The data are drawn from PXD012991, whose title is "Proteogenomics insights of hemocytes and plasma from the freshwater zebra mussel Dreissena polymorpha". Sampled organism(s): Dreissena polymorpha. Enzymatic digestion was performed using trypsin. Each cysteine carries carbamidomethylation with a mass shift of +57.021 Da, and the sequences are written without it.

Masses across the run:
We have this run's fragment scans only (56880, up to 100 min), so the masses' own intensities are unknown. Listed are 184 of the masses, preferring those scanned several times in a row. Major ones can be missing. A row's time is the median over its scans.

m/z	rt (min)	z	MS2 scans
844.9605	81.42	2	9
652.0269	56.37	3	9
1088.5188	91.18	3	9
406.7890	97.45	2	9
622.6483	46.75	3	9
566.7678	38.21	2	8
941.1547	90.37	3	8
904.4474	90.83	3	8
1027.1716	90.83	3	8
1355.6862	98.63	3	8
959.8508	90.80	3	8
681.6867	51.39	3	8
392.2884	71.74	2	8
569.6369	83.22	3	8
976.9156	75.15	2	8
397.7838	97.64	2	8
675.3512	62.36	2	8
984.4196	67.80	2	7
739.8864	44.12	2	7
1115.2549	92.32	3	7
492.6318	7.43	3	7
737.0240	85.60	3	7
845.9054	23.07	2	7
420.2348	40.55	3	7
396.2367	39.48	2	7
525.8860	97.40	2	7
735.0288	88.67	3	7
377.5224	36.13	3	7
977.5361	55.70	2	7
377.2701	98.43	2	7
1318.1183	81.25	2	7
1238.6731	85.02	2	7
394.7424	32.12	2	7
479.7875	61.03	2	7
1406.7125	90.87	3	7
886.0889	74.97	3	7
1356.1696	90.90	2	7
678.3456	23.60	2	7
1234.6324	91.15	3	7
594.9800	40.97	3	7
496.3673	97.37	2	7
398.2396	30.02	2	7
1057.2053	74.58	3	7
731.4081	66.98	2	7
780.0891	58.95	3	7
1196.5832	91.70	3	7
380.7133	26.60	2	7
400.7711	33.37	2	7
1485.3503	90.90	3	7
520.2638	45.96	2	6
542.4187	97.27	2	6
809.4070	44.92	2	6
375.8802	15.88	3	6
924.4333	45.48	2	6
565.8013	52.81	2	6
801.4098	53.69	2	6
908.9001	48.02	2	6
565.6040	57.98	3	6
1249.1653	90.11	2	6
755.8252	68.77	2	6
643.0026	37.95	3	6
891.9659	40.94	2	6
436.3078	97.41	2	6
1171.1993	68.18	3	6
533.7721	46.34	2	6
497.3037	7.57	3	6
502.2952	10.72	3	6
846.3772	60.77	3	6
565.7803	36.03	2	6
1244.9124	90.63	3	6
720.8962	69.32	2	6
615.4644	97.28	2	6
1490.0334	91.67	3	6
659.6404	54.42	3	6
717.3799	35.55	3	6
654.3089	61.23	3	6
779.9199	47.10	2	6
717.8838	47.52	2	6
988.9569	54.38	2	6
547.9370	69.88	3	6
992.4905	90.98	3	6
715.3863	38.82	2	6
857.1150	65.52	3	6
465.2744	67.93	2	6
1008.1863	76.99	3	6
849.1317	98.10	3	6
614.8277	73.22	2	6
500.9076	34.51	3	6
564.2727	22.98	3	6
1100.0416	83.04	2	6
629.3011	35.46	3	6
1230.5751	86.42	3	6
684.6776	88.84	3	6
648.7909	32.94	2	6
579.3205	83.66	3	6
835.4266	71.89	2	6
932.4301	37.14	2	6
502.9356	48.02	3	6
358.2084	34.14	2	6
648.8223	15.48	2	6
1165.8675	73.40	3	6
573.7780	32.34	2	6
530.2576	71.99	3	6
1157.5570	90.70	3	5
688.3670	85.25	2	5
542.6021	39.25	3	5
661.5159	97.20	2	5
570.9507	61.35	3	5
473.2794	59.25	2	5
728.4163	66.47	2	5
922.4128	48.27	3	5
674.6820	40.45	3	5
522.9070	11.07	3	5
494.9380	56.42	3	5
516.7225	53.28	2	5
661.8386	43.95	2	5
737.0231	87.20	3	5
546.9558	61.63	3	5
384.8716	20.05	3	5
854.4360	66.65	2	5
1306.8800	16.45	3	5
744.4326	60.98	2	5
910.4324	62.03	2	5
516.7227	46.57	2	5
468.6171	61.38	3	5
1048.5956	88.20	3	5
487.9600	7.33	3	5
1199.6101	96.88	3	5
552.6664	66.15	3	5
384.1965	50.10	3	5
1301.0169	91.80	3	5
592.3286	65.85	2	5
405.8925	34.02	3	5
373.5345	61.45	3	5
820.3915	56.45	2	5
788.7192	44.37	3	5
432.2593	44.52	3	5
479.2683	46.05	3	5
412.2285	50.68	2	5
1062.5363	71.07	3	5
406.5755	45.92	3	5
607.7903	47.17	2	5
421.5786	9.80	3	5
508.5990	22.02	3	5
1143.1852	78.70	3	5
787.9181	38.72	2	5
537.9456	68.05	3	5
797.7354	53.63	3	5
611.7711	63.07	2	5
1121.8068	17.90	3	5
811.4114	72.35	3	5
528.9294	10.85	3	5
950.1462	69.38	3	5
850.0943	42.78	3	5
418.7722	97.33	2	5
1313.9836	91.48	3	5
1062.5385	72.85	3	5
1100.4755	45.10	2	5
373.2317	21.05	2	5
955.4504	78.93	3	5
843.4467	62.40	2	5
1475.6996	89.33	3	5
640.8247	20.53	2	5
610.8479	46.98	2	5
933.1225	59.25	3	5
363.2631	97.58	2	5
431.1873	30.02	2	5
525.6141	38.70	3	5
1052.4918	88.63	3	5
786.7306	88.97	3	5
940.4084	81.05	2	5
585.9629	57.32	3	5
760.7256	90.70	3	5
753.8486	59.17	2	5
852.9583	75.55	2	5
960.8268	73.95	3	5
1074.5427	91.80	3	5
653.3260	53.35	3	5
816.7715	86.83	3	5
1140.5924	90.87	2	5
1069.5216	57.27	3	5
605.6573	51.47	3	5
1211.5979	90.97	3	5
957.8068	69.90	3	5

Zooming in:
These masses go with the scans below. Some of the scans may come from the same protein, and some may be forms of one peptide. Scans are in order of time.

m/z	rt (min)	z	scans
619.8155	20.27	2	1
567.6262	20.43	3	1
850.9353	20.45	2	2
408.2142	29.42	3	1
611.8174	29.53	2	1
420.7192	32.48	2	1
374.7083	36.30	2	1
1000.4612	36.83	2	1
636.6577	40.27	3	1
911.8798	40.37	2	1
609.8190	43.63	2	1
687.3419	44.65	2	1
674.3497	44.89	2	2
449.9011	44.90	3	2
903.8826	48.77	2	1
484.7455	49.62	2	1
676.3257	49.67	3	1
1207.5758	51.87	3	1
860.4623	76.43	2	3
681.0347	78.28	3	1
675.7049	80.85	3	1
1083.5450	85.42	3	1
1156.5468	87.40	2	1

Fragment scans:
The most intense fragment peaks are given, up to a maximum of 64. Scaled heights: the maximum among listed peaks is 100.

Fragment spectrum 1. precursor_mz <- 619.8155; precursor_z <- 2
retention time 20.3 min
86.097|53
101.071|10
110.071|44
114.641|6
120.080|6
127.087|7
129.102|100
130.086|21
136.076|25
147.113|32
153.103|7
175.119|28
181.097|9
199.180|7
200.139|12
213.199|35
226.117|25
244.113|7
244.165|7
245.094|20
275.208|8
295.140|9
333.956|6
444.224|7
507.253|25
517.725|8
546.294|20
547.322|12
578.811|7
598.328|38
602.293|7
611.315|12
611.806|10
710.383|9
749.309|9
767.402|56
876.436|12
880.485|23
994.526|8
Interpreted peaks: 129.102 is y1-H2O+, 767.402 is y7+, 86.097 is imm(L/I), 147.113 is y1+, 136.076 is imm(Y), 880.485 is y8+, 130.086 is y1-NH3+, 245.094 is b2+, 546.294 is y10++, 547.322 is y5+, 295.140 is b3-CH4SO+, 181.097 is b2-CH4SO+, 710.383 is y6+, 994.526 is y9+, 275.208 is y2+, 602.293 is internal-PNIGYG
Hits: {"M[Oxidation]PNIGYGTNKK": "99%"}

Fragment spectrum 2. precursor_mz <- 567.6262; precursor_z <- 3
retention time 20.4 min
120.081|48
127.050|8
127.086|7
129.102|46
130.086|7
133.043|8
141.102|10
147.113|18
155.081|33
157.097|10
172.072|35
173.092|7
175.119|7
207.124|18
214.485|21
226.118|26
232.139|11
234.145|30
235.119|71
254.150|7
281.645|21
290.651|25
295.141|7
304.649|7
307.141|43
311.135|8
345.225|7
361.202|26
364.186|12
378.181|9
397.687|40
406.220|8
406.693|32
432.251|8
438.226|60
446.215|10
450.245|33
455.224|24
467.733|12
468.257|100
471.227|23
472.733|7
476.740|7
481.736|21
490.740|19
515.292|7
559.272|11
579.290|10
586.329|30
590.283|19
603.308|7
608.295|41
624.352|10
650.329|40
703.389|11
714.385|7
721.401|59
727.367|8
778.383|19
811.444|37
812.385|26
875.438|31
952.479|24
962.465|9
Interpreted peaks: 468.257 is y4+, 235.119 is internal-PH, 721.401 is y7+, 120.081 is imm(F), 129.102 is y1-H2O+, 608.295 is b5+, 397.687 is b7-H2O++, 155.081 is internal-GP, 450.245 is y4-H2O+, 406.693 is b7++, 234.145 is y2+, 361.202 is y7++, 226.118 is y4-NH3++, 812.385 is b7+, 455.224 is b8++, 471.227 is b4+, 481.736 is b9-H2O++, 590.283 is b5-H2O+, 490.740 is b9++, 147.113 is y1+, 207.124 is internal-PH-CO, 703.389 is y7-H2O+, 559.272 is b11-NH3++, 157.097 is internal-GV, 446.215 is b8-H2O++, 624.352 is y6+, 378.181 is b6++, 962.465 is b9-H2O+, 304.649 is b5++, 127.086 is internal-GP-CO, 130.086 is y1-NH3+, 254.150 is internal-PGV, 173.092 is a2+
Hits: {"EANRHFGPAPGVPHSK": "99%"}

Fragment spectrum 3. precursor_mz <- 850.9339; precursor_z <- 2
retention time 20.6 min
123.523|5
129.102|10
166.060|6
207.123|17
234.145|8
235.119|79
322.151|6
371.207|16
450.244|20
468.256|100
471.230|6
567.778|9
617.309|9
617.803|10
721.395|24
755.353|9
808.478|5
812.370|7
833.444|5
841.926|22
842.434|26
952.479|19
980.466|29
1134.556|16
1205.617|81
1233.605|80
Same neutral mass as scan 2, in a different charge state and at about the same time. The peaks in common include that scan's b4+, b7+, y2+, y4+ and y7+.
Interpreted peaks: 468.256 is y4+, 1205.617 is a12+, 1233.605 is b12+, 235.119 is internal-PH, 980.466 is b9+, 842.434 is precursor-NH3++, 721.395 is y7+, 841.926 is precursor-H2O++, 450.244 is y4-H2O+, 952.479 is a9+, 207.123 is internal-PH-CO, 371.207 is y3+, 1134.556 is b11+, 129.102 is y1-H2O+, 567.778 is b11++, 755.353 is b6+, 617.309 is b12++, 234.145 is y2+, 812.370 is b7+, 471.230 is b4+, 322.151 is internal-PHS
Hits: {"EANRHFGPAPGVPHSK": "99%"}

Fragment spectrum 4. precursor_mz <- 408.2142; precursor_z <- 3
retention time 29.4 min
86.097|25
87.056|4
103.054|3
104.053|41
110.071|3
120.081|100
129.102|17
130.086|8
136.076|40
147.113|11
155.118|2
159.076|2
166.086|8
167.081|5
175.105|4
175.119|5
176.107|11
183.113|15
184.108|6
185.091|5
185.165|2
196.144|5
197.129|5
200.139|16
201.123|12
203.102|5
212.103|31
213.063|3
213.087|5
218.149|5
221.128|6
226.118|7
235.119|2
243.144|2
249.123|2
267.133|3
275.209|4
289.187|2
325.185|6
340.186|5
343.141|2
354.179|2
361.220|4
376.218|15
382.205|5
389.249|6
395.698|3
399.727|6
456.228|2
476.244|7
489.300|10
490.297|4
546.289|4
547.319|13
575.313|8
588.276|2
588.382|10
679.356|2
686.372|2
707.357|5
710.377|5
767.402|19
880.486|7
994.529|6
Compared with scan 1, this peptide measures about 16.00 Da lighter. Recurring here: scan 1's y1+, y2+, y5+, y6+, y7+, y8+, y9+ and y10++.
Interpreted peaks: 104.053 is imm(M), 136.076 is imm(Y), 86.097 is imm(L/I), 767.402 is y7+, 129.102 is y1-H2O+, 547.319 is y5+, 147.113 is y1+, 130.086 is y1-NH3+, 880.486 is y8+, 389.249 is y3+, 325.185 is internal-PNI, 994.529 is y9+, 382.205 is internal-PNIG, 710.377 is y6+, 546.289 is y10++, 87.056 is imm(N), 490.297 is y4+, 275.209 is y2+, 456.228 is b4+, 343.141 is b3+
Hits: {"MPNIGYGTNKK": "99%"}

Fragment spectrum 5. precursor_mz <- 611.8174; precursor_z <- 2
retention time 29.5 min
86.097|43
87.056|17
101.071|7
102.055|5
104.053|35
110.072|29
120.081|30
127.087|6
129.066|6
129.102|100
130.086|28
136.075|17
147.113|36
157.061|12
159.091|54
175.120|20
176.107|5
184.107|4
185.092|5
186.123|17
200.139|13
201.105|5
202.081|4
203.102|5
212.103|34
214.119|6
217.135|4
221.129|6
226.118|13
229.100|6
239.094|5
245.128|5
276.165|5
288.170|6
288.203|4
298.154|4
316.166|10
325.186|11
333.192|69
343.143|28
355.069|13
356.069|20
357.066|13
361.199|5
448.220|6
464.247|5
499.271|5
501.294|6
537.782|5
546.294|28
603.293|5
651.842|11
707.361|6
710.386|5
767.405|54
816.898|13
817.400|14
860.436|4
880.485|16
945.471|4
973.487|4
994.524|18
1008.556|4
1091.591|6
The same neutral mass as scan 4, at another charge and at about the same time. Shared peaks include that scan's b3+, y1+, y6+, y7+, y8+, y9+ and y10++.
Interpreted peaks: 129.102 is y1-H2O+, 767.405 is y7+, 86.097 is imm(L/I), 147.113 is y1+, 104.053 is imm(M), 343.143 is b3+, 546.294 is y10++, 130.086 is y1-NH3+, 994.524 is y9+, 136.075 is imm(Y), 87.056 is imm(N), 880.485 is y8+, 325.186 is internal-PNI, 229.100 is b2+, 1091.591 is y10+, 448.220 is internal-NIGY, 710.386 is y6+, 537.782 is y10-NH3++, 603.293 is precursor-NH3++, 201.105 is a2+
Hits: {"MPNIGYGTNKK": "99%"}

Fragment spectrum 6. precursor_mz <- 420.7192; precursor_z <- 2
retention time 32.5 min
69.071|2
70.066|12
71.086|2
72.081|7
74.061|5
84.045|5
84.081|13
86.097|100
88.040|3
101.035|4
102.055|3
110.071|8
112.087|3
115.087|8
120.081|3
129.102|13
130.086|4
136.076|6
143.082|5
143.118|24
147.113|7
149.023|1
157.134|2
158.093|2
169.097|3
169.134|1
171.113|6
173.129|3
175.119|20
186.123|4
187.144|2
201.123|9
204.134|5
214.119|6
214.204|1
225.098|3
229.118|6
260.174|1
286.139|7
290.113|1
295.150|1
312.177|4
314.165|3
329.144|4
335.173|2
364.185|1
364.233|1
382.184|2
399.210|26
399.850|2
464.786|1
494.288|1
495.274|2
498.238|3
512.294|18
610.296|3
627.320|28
Interpreted peaks: 86.097 is imm(L/I), 627.320 is y5+, 399.210 is y3+, 175.119 is y1+, 512.294 is y4+, 201.123 is internal-IS, 110.071 is imm(H), 214.119 is b2+, 229.118 is internal-ID, 312.177 is y2+, 186.123 is a2+, 101.035 is b1+, 329.144 is b3+, 225.098 is internal-SH, 173.129 is internal-IS-CO, 610.296 is y5-NH3+, 112.087 is imm(R-NH3), 314.165 is y5++, 88.040 is imm(D), 382.184 is y3-NH3+, 158.093 is y1-NH3+, 495.274 is y4-NH3+, 295.150 is y2-NH3+, 494.288 is y4-H2O+
Hits: {"[Carbamyl]-GIDISHR": "85%"}

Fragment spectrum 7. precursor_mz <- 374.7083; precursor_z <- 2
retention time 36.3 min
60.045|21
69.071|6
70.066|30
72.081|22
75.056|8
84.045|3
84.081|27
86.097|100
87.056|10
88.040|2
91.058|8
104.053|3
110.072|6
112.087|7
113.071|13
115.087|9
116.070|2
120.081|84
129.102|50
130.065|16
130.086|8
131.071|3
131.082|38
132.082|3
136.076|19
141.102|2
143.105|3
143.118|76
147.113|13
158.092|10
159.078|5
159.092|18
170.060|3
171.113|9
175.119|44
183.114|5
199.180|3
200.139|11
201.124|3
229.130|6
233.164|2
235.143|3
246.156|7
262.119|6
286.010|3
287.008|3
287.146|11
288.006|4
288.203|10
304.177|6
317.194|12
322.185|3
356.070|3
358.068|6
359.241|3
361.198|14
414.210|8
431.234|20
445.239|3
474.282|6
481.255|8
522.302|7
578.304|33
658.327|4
Interpreted peaks: 86.097 is imm(L/I), 120.081 is imm(F), 143.118 is a2+, 175.119 is y1+, 578.304 is y5+, 431.234 is y4+, 317.194 is y3+, 158.092 is y1-NH3+, 87.056 is imm(N), 171.113 is b2+, 414.210 is b4-H2O+, 112.087 is imm(R-NH3), 246.156 is y2+, 229.130 is y2-NH3+, 262.119 is internal-FN
Hits: {"GIFNAAR": "85%"}

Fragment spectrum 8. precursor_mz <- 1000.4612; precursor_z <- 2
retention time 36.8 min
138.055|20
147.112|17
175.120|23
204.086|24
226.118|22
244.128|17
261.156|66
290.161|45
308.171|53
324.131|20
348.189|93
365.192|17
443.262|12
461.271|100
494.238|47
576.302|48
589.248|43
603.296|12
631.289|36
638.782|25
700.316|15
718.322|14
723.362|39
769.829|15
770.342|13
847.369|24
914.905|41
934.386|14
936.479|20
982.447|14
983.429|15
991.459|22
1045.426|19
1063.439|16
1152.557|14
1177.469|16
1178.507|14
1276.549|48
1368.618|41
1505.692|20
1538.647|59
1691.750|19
Interpreted peaks: no ion series assigned
Hits: none found

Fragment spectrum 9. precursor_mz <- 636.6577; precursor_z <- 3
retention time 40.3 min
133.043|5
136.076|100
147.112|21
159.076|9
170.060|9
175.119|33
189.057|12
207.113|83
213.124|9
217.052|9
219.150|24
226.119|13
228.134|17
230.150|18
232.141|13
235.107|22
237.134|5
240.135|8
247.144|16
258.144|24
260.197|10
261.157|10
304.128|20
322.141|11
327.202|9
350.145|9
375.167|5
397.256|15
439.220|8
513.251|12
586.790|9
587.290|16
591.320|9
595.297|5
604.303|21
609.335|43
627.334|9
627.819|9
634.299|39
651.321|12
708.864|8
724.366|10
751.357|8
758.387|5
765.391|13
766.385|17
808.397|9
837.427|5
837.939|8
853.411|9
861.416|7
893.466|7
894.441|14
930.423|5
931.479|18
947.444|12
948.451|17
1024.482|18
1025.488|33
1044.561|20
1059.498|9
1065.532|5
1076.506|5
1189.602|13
Interpreted peaks: 136.076 is imm(Y), 207.113 is a2+, 609.335 is y5+, 258.144 is internal-SAV, 235.107 is b2+, 147.112 is y1+, 304.128 is b3-H2O+, 948.451 is y8+, 228.134 is internal-VQ, 397.256 is y3+, 1189.602 is y10+, 322.141 is b3+, 724.366 is y6+, 260.197 is y2+, 159.076 is internal-SA, 586.790 is y10-NH3++, 1059.498 is y9-NH3+, 591.320 is b6+, 327.202 is internal-VVQ, 350.145 is internal-HDP, 708.864 is y12++, 240.135 is internal-SAV-H2O, 861.416 is y7+, 1076.506 is y9+, 595.297 is y10++, 375.167 is b4-H2O+, 758.387 is y13++, 837.427 is y15++
Hits: {"AYSAVVQLQSHDPDHIK": "99%"}

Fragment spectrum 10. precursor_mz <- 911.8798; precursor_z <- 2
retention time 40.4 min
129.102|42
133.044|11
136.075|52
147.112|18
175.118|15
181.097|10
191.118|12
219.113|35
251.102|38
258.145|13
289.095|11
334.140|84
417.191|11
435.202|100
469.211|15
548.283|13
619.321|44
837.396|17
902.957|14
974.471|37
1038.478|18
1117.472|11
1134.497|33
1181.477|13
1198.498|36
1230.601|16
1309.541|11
Interpreted peaks: 435.202 is y3+, 334.140 is b3+, 136.075 is imm(Y), 619.321 is y5+, 129.102 is y1-H2O+, 974.471 is y9-CH4SO+, 1198.498 is y10+, 219.113 is b2+, 1134.497 is y10-CH4SO+, 147.112 is y1+, 1038.478 is y9+, 837.396 is y7+, 1181.477 is y10-NH3+, 548.283 is y4+, 258.145 is y2-NH3+, 191.118 is a2+, 1309.541 is y11-NH3+, 289.095 is internal-QC, 133.044 is imm(C(cam)), 417.191 is y3-H2O+
Hits: {"FADYQCNSAM[Oxidation]AICQK": "99%"}

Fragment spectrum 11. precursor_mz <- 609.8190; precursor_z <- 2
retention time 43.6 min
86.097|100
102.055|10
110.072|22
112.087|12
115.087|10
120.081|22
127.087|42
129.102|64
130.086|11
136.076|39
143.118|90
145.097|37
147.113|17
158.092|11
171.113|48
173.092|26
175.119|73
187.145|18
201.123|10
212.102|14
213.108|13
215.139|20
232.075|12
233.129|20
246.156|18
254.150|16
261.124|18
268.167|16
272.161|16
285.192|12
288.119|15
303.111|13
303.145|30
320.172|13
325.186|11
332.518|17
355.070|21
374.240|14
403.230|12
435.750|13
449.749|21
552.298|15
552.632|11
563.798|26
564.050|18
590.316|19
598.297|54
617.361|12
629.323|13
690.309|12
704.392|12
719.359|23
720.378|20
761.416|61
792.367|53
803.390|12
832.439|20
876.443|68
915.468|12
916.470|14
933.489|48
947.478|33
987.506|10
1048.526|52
Interpreted peaks: 86.097 is imm(L/I), 143.118 is a2+, 175.119 is y1+, 876.443 is y8+, 761.416 is y7+, 1048.526 is y10+, 171.113 is b2+, 947.478 is y9+, 254.150 is b3-H2O+, 272.161 is b3+, 288.119 is internal-TAD, 112.087 is imm(R-NH3), 704.392 is y6+, 403.230 is y3+, 617.361 is y5+, 158.092 is y1-NH3+, 325.186 is b4-H2O+
Hits: {"AVTADGSTILDR": "99%"}

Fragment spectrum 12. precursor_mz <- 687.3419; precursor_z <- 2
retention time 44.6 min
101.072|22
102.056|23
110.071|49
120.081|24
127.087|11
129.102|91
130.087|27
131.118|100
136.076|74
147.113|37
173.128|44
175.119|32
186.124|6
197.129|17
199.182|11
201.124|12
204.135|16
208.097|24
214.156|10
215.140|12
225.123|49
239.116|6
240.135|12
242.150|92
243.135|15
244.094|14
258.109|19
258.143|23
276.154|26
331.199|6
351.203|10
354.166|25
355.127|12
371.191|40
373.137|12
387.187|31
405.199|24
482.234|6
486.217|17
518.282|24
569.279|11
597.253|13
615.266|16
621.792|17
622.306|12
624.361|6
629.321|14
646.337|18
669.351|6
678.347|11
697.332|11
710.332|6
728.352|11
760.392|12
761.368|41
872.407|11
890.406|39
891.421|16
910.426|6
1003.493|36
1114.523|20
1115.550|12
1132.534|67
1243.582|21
Interpreted peaks: 242.150 is b2+, 129.102 is y1-H2O+, 1132.534 is y9+, 225.123 is b2-NH3+, 761.368 is y6+, 371.191 is b3+, 890.406 is y7+, 147.113 is y1+, 1003.493 is y8+, 387.187 is y3-H2O+, 130.087 is y1-NH3+, 276.154 is y2+, 354.166 is b3-NH3+, 518.282 is y4+, 405.199 is y3+, 102.056 is imm(E), 258.143 is y2-H2O+, 101.072 is imm(Q), 1243.582 is y10-NH3+, 1114.523 is y9-H2O+, 258.109 is internal-QE, 646.337 is y5+, 486.217 is internal-LEDQ, 621.792 is y10-H2O++, 243.135 is internal-EL, 244.094 is internal-DQ, 629.321 is y5-NH3+, 373.137 is internal-EDQ, 355.127 is internal-EDQ-H2O, 215.140 is internal-EL-CO, 872.407 is y7-H2O+, 728.352 is b6+, 214.156 is a2+, 710.332 is b6-H2O+
Hits: {"LQELEDQIEEK": "99%"}

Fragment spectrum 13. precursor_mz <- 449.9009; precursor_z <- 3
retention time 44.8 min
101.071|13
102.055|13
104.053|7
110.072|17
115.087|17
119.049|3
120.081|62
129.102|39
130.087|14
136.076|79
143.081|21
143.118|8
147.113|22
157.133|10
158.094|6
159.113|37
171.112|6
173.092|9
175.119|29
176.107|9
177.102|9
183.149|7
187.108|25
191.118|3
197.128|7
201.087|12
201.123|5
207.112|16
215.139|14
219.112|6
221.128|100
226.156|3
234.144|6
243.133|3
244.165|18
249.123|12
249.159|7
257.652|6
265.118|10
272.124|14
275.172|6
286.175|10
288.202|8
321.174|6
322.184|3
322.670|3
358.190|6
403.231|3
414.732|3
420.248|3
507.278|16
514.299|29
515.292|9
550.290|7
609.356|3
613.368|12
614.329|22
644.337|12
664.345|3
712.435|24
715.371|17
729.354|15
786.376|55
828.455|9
Interpreted peaks: 221.128 is a2+, 120.081 is imm(F), 129.102 is y1-H2O+, 147.113 is y1+, 110.072 is imm(H), 715.371 is y7+, 507.278 is y5+, 130.087 is y1-NH3+, 272.124 is internal-AAE, 102.055 is imm(E), 644.337 is y6+, 249.123 is b2+, 828.455 is y8+, 550.290 is y11++, 234.144 is y2+, 321.174 is y3+, 358.190 is y7++, 322.184 is internal-IAH, 414.732 is y8++, 420.248 is y4+, 322.670 is y6++
Hits: {"TFAAEIAHSVSSK": "99%"}

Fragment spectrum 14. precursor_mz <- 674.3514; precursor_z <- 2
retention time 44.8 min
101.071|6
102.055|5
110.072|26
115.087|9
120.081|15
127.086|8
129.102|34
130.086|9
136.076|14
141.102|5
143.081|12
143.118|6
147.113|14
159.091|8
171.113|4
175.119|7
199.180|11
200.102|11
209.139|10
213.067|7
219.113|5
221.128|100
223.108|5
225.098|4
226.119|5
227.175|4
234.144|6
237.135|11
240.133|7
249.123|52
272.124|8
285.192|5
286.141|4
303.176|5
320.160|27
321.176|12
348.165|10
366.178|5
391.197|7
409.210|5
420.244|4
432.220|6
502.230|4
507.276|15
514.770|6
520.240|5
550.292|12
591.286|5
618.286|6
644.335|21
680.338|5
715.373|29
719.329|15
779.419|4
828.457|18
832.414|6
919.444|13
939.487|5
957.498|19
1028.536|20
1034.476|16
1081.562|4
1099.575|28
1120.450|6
The same neutral mass as scan 13, at another charge and at about the same time. Recurring here: scan 13's y2+, y3+, y4+, y5+, y6+, y7+, y8+ and y11++.
Interpreted peaks: 221.128 is a2+, 249.123 is b2+, 129.102 is y1-H2O+, 715.373 is y7+, 1099.575 is y11+, 320.160 is b3+, 110.072 is imm(H), 644.335 is y6+, 1028.536 is y10+, 957.498 is y9+, 828.457 is y8+, 120.081 is imm(F), 507.276 is y5+, 147.113 is y1+, 321.176 is y3+, 550.292 is y11++, 143.081 is internal-AA, 130.086 is y1-NH3+, 115.087 is internal-AA-CO, 272.124 is internal-AAE, 391.197 is b4+, 514.770 is y10++, 234.144 is y2+, 102.055 is imm(E), 219.113 is internal-FA, 939.487 is y9-H2O+, 520.240 is b5+, 502.230 is b5-H2O+, 420.244 is y4+, 1081.562 is y11-H2O+, 225.098 is internal-HS
Hits: {"TFAAEIAHSVSSK": "99%"}

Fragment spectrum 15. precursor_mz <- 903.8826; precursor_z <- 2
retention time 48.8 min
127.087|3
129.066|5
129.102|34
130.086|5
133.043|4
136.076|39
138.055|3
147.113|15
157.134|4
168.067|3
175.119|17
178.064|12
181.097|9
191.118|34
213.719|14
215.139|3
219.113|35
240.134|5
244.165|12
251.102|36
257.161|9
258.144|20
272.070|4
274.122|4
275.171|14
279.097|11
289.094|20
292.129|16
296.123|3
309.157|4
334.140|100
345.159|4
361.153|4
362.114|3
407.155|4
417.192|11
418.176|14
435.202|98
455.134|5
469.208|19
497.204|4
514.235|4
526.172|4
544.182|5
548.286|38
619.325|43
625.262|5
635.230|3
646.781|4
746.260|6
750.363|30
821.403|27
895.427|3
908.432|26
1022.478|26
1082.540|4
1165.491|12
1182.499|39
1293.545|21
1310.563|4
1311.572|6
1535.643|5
Against scan 10, this peptide measures about 15.99 Da lighter. Recurring here: that scan's b2+, b3+, y1+, y3+, y4+ and y5+. Moved by the same mass: scan 10's y7+ to 821.403, y9+ to 1022.478, y10+ to 1182.499.
Interpreted peaks: 334.140 is b3+, 435.202 is y3+, 619.325 is y5+, 1182.499 is y10+, 136.076 is imm(Y), 548.286 is y4+, 251.102 is internal-DY-CO, 219.113 is b2+, 129.102 is y1-H2O+, 191.118 is a2+, 750.363 is y6+, 821.403 is y7+, 1022.478 is y9+, 908.432 is y8+, 1293.545 is y11-NH3+, 258.144 is y2-NH3+, 289.094 is internal-QC, 469.208 is a4+, 292.129 is internal-YQ, 147.113 is y1+, 418.176 is y3-NH3+, 275.171 is y2+, 1165.491 is y10-NH3+, 279.097 is internal-DY, 417.192 is y3-H2O+, 257.161 is y2-H2O+, 1311.572 is y11+ 13C, 625.262 is b5+, 130.086 is y1-NH3+, 1310.563 is y11+, 274.122 is internal-IC, 646.781 is y11-H2O++, 497.204 is b4+, 345.159 is internal-AIC, 133.043 is imm(C(cam)), 361.153 is internal-SAMA, 407.155 is internal-DYQ, 362.114 is internal-CNS
Hits: {"FADYQCNSAMAICQK": "99%"}

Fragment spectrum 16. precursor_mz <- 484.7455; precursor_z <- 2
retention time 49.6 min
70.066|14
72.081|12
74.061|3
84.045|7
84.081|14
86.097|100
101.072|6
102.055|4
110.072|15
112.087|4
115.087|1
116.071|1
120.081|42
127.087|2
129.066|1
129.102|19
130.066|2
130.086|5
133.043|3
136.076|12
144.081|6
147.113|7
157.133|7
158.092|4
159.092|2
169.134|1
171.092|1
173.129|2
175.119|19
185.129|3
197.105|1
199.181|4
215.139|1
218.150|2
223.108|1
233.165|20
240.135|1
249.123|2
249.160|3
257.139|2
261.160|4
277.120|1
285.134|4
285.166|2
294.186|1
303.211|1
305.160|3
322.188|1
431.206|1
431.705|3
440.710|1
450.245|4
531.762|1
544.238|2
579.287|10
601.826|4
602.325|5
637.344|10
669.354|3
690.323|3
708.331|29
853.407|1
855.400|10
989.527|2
Interpreted peaks: 86.097 is imm(L/I), 120.081 is imm(F), 708.331 is y5+, 233.165 is a2+, 175.119 is y1+, 579.287 is y4+, 855.400 is y6+, 84.045 is imm(E-H2O), 101.072 is imm(Q), 112.087 is imm(R-NH3), 261.160 is b2+, 158.092 is y1-NH3+, 102.055 is imm(E), 450.245 is y3+, 690.323 is y5-H2O+, 305.160 is y2-NH3+, 249.123 is internal-FE-CO, 322.188 is y2+, 277.120 is internal-FE
Hits: {"LFEEQFR": "95%"}

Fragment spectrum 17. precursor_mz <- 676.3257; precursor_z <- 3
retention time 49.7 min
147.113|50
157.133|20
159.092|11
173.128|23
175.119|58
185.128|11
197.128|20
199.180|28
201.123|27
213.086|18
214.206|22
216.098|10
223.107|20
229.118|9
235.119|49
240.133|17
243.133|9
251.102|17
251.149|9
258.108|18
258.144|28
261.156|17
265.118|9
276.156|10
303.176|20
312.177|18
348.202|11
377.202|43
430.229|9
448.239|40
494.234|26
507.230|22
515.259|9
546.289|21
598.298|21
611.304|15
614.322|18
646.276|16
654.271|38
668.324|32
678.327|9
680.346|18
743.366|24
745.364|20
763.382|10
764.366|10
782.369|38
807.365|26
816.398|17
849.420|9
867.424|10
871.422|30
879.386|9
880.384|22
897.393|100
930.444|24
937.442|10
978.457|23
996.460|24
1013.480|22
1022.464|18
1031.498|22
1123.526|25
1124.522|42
Interpreted peaks: 897.393 is y8+, 147.113 is y1+, 235.119 is internal-PH, 377.202 is y3+, 448.239 is y4+, 782.369 is y7+, 668.324 is y6+, 258.144 is y2-H2O+, 201.123 is internal-TV, 930.444 is b8+, 996.460 is y9+, 978.457 is y9-H2O+, 173.128 is internal-TV-CO, 1031.498 is b9+, 1013.480 is b9-H2O+, 598.298 is b5+, 223.107 is a2+, 745.364 is b6+, 680.346 is internal-PHLFAN, 816.398 is b7+, 251.102 is b2+, 611.304 is y5+, 348.202 is internal-PHL, 276.156 is y2+, 216.098 is internal-NT, 879.386 is y8-H2O+, 430.229 is y4-H2O+, 251.149 is internal-HL
Hits: {"YSPHLFANTVDNGYATEK": "90%"}

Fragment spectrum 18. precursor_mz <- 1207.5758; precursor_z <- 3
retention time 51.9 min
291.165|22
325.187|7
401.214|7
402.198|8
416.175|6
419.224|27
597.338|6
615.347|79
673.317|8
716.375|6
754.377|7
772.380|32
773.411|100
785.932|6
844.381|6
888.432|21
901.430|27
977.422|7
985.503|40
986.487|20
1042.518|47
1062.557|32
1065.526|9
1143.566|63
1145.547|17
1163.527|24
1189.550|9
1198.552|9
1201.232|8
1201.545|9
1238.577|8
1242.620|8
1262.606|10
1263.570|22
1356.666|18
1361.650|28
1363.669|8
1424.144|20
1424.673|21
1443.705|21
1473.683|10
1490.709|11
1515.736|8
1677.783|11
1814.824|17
Interpreted peaks: no ion series assigned
Hits: unassigned

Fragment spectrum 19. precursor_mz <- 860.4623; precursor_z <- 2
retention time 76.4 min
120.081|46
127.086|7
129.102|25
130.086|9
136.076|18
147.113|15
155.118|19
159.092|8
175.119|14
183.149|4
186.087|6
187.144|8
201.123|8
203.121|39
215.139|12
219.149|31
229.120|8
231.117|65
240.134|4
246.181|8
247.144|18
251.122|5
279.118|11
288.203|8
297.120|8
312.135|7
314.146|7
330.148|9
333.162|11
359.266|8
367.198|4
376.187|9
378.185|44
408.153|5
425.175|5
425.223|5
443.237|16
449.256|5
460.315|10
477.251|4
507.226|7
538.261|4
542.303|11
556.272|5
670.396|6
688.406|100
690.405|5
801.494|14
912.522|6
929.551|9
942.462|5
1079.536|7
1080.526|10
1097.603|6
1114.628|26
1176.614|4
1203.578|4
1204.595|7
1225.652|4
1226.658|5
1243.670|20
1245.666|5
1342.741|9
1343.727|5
Interpreted peaks: 688.406 is y6+, 231.117 is b2+, 120.081 is imm(F), 378.185 is b3+, 203.121 is a2+, 219.149 is internal-FV-CO, 1114.628 is y10+, 129.102 is y1-H2O+, 1243.670 is y11+, 247.144 is internal-FV, 147.113 is y1+, 801.494 is y7+, 215.139 is internal-TL, 279.118 is internal-MF, 542.303 is internal-PMTLV, 460.315 is y4+, 376.187 is internal-FVE, 330.148 is internal-PMT, 929.551 is y8+, 1342.741 is y12+, 130.086 is y1-NH3+, 229.120 is internal-VE, 201.123 is internal-VE-CO, 187.144 is internal-TL-CO, 246.181 is y2+, 359.266 is y3+, 312.135 is internal-PMT-H2O, 507.226 is internal-MFVE, 314.146 is internal-GQQ, 1097.603 is y10-NH3+, 912.522 is y8-NH3+, 670.396 is y6-H2O+, 186.087 is internal-GQ, 449.256 is a4+, 1226.658 is y11-H2O+ 13C, 251.122 is internal-MF-CO, 477.251 is b4+, 1225.652 is y11-H2O+
Hits: {"VMFVEGQQIPMTLVK": "99%"}

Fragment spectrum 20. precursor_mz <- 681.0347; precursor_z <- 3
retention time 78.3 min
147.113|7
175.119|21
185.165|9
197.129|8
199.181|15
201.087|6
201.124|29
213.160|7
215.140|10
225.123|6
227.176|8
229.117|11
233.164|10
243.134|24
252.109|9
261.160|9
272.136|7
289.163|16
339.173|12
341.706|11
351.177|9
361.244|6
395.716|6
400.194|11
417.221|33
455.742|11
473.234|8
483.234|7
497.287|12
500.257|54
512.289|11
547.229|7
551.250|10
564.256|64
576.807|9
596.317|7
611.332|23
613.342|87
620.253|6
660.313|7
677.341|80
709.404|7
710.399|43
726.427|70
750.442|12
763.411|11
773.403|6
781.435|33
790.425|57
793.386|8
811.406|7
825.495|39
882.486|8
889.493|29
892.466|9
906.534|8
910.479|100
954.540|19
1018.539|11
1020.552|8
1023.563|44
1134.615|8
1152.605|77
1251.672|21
Interpreted peaks: 910.479 is b8+, 613.342 is y5-CH4SO+, 677.341 is y5+, 1152.605 is b10+, 726.427 is y6-CH4SO+, 564.256 is y4+, 790.425 is y6+, 500.257 is y4-CH4SO+, 1023.563 is b9+, 710.399 is b6+, 825.495 is y7-CH4SO+, 781.435 is b7+, 417.221 is y3+, 889.493 is y7+, 201.124 is internal-EV-CO, 243.134 is internal-EL, 611.332 is b5+, 175.119 is y1+, 1251.672 is b11+, 954.540 is y8-CH4SO+, 289.163 is y2+, 199.181 is internal-LL-CO, 497.287 is b4+, 339.173 is y5++, 512.289 is b9++, 229.117 is internal-EV, 1018.539 is y8+, 455.742 is b8++, 400.194 is y3-NH3+, 215.140 is internal-EL-CO, 233.164 is a2+, 351.177 is internal-VHN, 185.165 is internal-LV-CO, 252.109 is internal-HN, 892.466 is b8-H2O+, 261.160 is b2+, 576.807 is b10++, 882.486 is a8+, 227.176 is internal-LL, 660.313 is y5-NH3+, 272.136 is y2-NH3+, 213.160 is internal-LV, 547.229 is y4-NH3+, 225.123 is internal-EL-H2O, 201.087 is internal-AE, 395.716 is y6++, 773.403 is y6-NH3+
Hits: {"FLVHNVAELEVLLM[Oxidation]QNR": "99%"}

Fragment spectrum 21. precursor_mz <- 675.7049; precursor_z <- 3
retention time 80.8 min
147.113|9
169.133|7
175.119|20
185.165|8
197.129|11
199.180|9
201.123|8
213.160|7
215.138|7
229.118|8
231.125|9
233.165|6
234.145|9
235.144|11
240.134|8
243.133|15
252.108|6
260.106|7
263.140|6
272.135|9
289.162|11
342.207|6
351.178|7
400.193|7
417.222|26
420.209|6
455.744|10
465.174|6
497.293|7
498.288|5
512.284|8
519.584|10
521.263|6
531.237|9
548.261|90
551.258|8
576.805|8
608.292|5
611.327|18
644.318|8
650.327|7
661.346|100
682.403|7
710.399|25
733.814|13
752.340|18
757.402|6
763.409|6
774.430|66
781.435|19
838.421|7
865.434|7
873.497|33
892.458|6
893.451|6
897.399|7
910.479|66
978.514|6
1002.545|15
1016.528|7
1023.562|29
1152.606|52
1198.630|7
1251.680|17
Against scan 20, this peptide measures about 15.99 Da lighter. The peaks in common include that scan's b9+, b9++, b10+, b10++, b11+, y1+, y2+ and y3+. Moved by the same mass: scan 20's y4+ to 548.261, y5+ to 661.346, y6+ to 774.430, y7+ to 873.497, y8+ to 1002.545.
Interpreted peaks: 661.346 is y5+, 548.261 is y4+, 774.430 is y6+, 910.479 is b8+, 1152.606 is b10+, 873.497 is y7+, 1023.562 is b9+, 417.222 is y3+, 710.399 is b6+, 175.119 is y1+, 781.435 is b7+, 611.327 is b5+, 1251.680 is b11+, 243.133 is internal-EL, 1002.545 is y8+, 289.162 is y2+, 455.744 is b8++, 272.135 is y2-NH3+, 531.237 is y4-NH3+, 576.805 is b10++, 644.318 is y5-NH3+, 512.284 is b9++, 201.123 is internal-EV-CO, 229.118 is internal-EV, 185.165 is internal-LV-CO, 260.106 is internal-MQ, 213.160 is internal-LV, 682.403 is a6+, 215.138 is internal-EL-CO, 351.178 is internal-VHN, 400.193 is y3-NH3+, 252.108 is internal-HN, 893.451 is b8-NH3+, 757.402 is y6-NH3+, 233.165 is a2+
Hits: {"FLVHNVAELEVLLMQNR": "99%"}

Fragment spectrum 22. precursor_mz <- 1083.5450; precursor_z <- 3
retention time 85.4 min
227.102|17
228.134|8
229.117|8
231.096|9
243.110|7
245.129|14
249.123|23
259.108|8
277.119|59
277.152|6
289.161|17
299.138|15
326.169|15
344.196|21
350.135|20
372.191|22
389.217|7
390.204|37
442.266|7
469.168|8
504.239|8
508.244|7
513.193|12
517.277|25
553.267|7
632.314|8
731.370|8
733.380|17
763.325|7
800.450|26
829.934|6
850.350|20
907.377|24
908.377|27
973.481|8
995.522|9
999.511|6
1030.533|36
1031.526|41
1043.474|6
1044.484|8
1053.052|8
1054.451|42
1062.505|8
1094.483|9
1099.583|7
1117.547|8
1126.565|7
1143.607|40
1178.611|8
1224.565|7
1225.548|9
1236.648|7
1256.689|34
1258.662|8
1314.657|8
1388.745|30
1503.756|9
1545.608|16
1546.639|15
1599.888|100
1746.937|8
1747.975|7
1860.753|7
Interpreted peaks: 1599.888 is y14+, 277.119 is b2+, 1143.607 is y10+, 390.204 is b3+, 1030.533 is y9+, 1256.689 is y11+, 800.450 is y14++, 517.277 is y4+, 249.123 is a2+, 372.191 is b3-H2O+, 344.196 is internal-PFV, 350.135 is internal-YAD, 289.161 is y2+, 245.129 is internal-FP, 995.522 is y18++, 731.370 is y6+, 1746.937 is y15+, 1053.052 is y19++, 259.108 is b2-H2O+, 229.117 is internal-DI, 442.266 is internal-KVDV, 553.267 is b4+, 1126.565 is y10-NH3+
Hits: {"EFLYYADIQDGN[Deamidated]AFPFVILGNKVDVENR at M+1": "60%", "EFLYYADIQDGNAFPFVILGNKVDVENR at M+2": "30%"}

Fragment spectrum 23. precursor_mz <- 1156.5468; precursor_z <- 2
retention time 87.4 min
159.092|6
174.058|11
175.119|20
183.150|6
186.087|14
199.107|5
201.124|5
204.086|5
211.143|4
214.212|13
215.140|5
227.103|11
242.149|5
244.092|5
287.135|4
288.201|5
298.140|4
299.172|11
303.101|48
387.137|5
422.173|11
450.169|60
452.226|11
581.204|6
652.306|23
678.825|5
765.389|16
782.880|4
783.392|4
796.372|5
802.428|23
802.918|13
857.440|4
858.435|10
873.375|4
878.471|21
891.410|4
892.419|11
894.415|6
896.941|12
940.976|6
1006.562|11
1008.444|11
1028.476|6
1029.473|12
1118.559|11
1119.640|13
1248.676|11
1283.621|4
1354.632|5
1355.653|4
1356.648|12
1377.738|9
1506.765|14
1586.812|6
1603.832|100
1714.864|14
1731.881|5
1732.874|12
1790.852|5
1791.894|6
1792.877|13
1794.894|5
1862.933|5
Interpreted peaks: 1603.832 is y13+, 450.169 is b3+, 303.101 is b2+, 652.306 is y5+, 802.428 is y13++, 878.471 is y7+, 175.119 is y1+, 765.389 is y6+, 1506.765 is y12+, 1714.864 is y14-NH3+, 1119.640 is y9+, 1006.562 is y8+, 174.058 is b1+, 227.103 is internal-PE, 452.226 is y3+, 1248.676 is y10+, 422.173 is a3+, 1377.738 is y11+, 1586.812 is y13-NH3+, 581.204 is b4+, 1862.933 is y15+, 1731.881 is y14+, 199.107 is internal-PE-CO, 857.440 is y14-H2O++
Hits: {"[Acetyl]-MEFMQPEEELKLIAEYNR": "99%"}

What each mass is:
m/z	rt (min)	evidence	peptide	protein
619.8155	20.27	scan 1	M[Oxidation]PNIGYGTNKK	60S ribosomal protein L32 (A0A9D4MJ77)
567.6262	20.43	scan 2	EANRHFGPAPGVPHSK	Large ribosomal subunit protein uL15/eL18 domain-containing protein (A0A9D4MBF6)
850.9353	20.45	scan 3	EANRHFGPAPGVPHSK	Large ribosomal subunit protein uL15/eL18 domain-containing protein (A0A9D4MBF6)
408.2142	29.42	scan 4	MPNIGYGTNKK	60S ribosomal protein L32 (A0A9D4MJ77)
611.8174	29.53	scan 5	MPNIGYGTNKK	60S ribosomal protein L32 (A0A9D4MJ77)
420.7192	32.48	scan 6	[Carbamyl]-GIDISHR	Large ribosomal subunit protein uL15/eL18 domain-containing protein (A0A9D4MBF6)
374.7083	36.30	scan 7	GIFNAAR	Adenosine deaminase (A0A9D4HYM2)
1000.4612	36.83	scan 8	unlabelled	-
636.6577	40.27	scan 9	AYSAVVQLQSHDPDHIK	arginine--tRNA ligase (A0A9D4K7R2)
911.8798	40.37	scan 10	FADYQCNSAM[Oxidation]AICQK	arginine--tRNA ligase (A0A9D4K7R2)
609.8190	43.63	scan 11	AVTADGSTILDR	COP9 signalosome complex subunit 4 (A0A9D4LSC8)
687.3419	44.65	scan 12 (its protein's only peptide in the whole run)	LQELEDQIEEK	small monomeric GTPase (A0A9D4K550) (rests on one peptide)
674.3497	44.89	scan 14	TFAAEIAHSVSSK	60S ribosomal protein L32 (A0A9D4MJ77)
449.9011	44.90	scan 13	TFAAEIAHSVSSK	60S ribosomal protein L32 (A0A9D4MJ77)
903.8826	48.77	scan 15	FADYQCNSAMAICQK	arginine--tRNA ligase (A0A9D4K7R2)
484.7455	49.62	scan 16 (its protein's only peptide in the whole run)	LFEEQFR	Transient receptor potential cation channel subfamily M member 2 (A0A9D4HRW5) (rests on one peptide)
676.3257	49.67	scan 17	YSPHLFANTVDNGYATEK	Adenosine deaminase (A0A9D4HYM2)
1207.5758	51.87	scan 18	unlabelled	-
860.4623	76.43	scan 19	VMFVEGQQIPMTLVK	arginine--tRNA ligase (A0A9D4K7R2)
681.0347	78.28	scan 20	FLVHNVAELEVLLM[Oxidation]QNR	60S ribosomal protein L32 (A0A9D4MJ77)
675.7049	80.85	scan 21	FLVHNVAELEVLLMQNR	60S ribosomal protein L32 (A0A9D4MJ77)
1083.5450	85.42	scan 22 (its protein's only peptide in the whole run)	EFLYYADIQDGN[Deamidated]AFPFVILGNKVDVENR at M+1 (uncertain)	small monomeric GTPase (A0A9D4K550) (rests on one peptide)
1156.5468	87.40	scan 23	[Acetyl]-MEFMQPEEELKLIAEYNR	Adenosine deaminase (A0A9D4HYM2)

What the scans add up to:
- Scans 1, 4, 5, 13, 14, 20 and 21: 3 peptides of 60S ribosomal protein L32 (DPMN_000925, A0A9D4MJ77). These scans cover residues 55-65 and 77-106 of its 135 residues.
- Scans 2, 3 and 6: 2 peptides of Large ribosomal subunit protein uL15/eL18 domain-containing protein (DPMN_035853, A0A9D4MBF6). These scans cover residues 2-8 and 147-162 of its 188 residues.
- Scans 7, 17 and 23: 3 peptides of Adenosine deaminase (DPMN_046898, A0A9D4HYM2). These scans cover residues 1-18, 116-133 and 338-344 of its 367 residues.
- Scans 9, 10, 15 and 19: 3 peptides of arginine--tRNA ligase (DPMN_108013, A0A9D4K7R2). These scans cover residues 111-125, 291-307 and 364-378 of its 450 residues.
- Scans 12 and 22: 2 peptides of small monomeric GTPase (DPMN_106531, A0A9D4K550). These scans cover residues 121-148 and 189-199 of its 220 residues.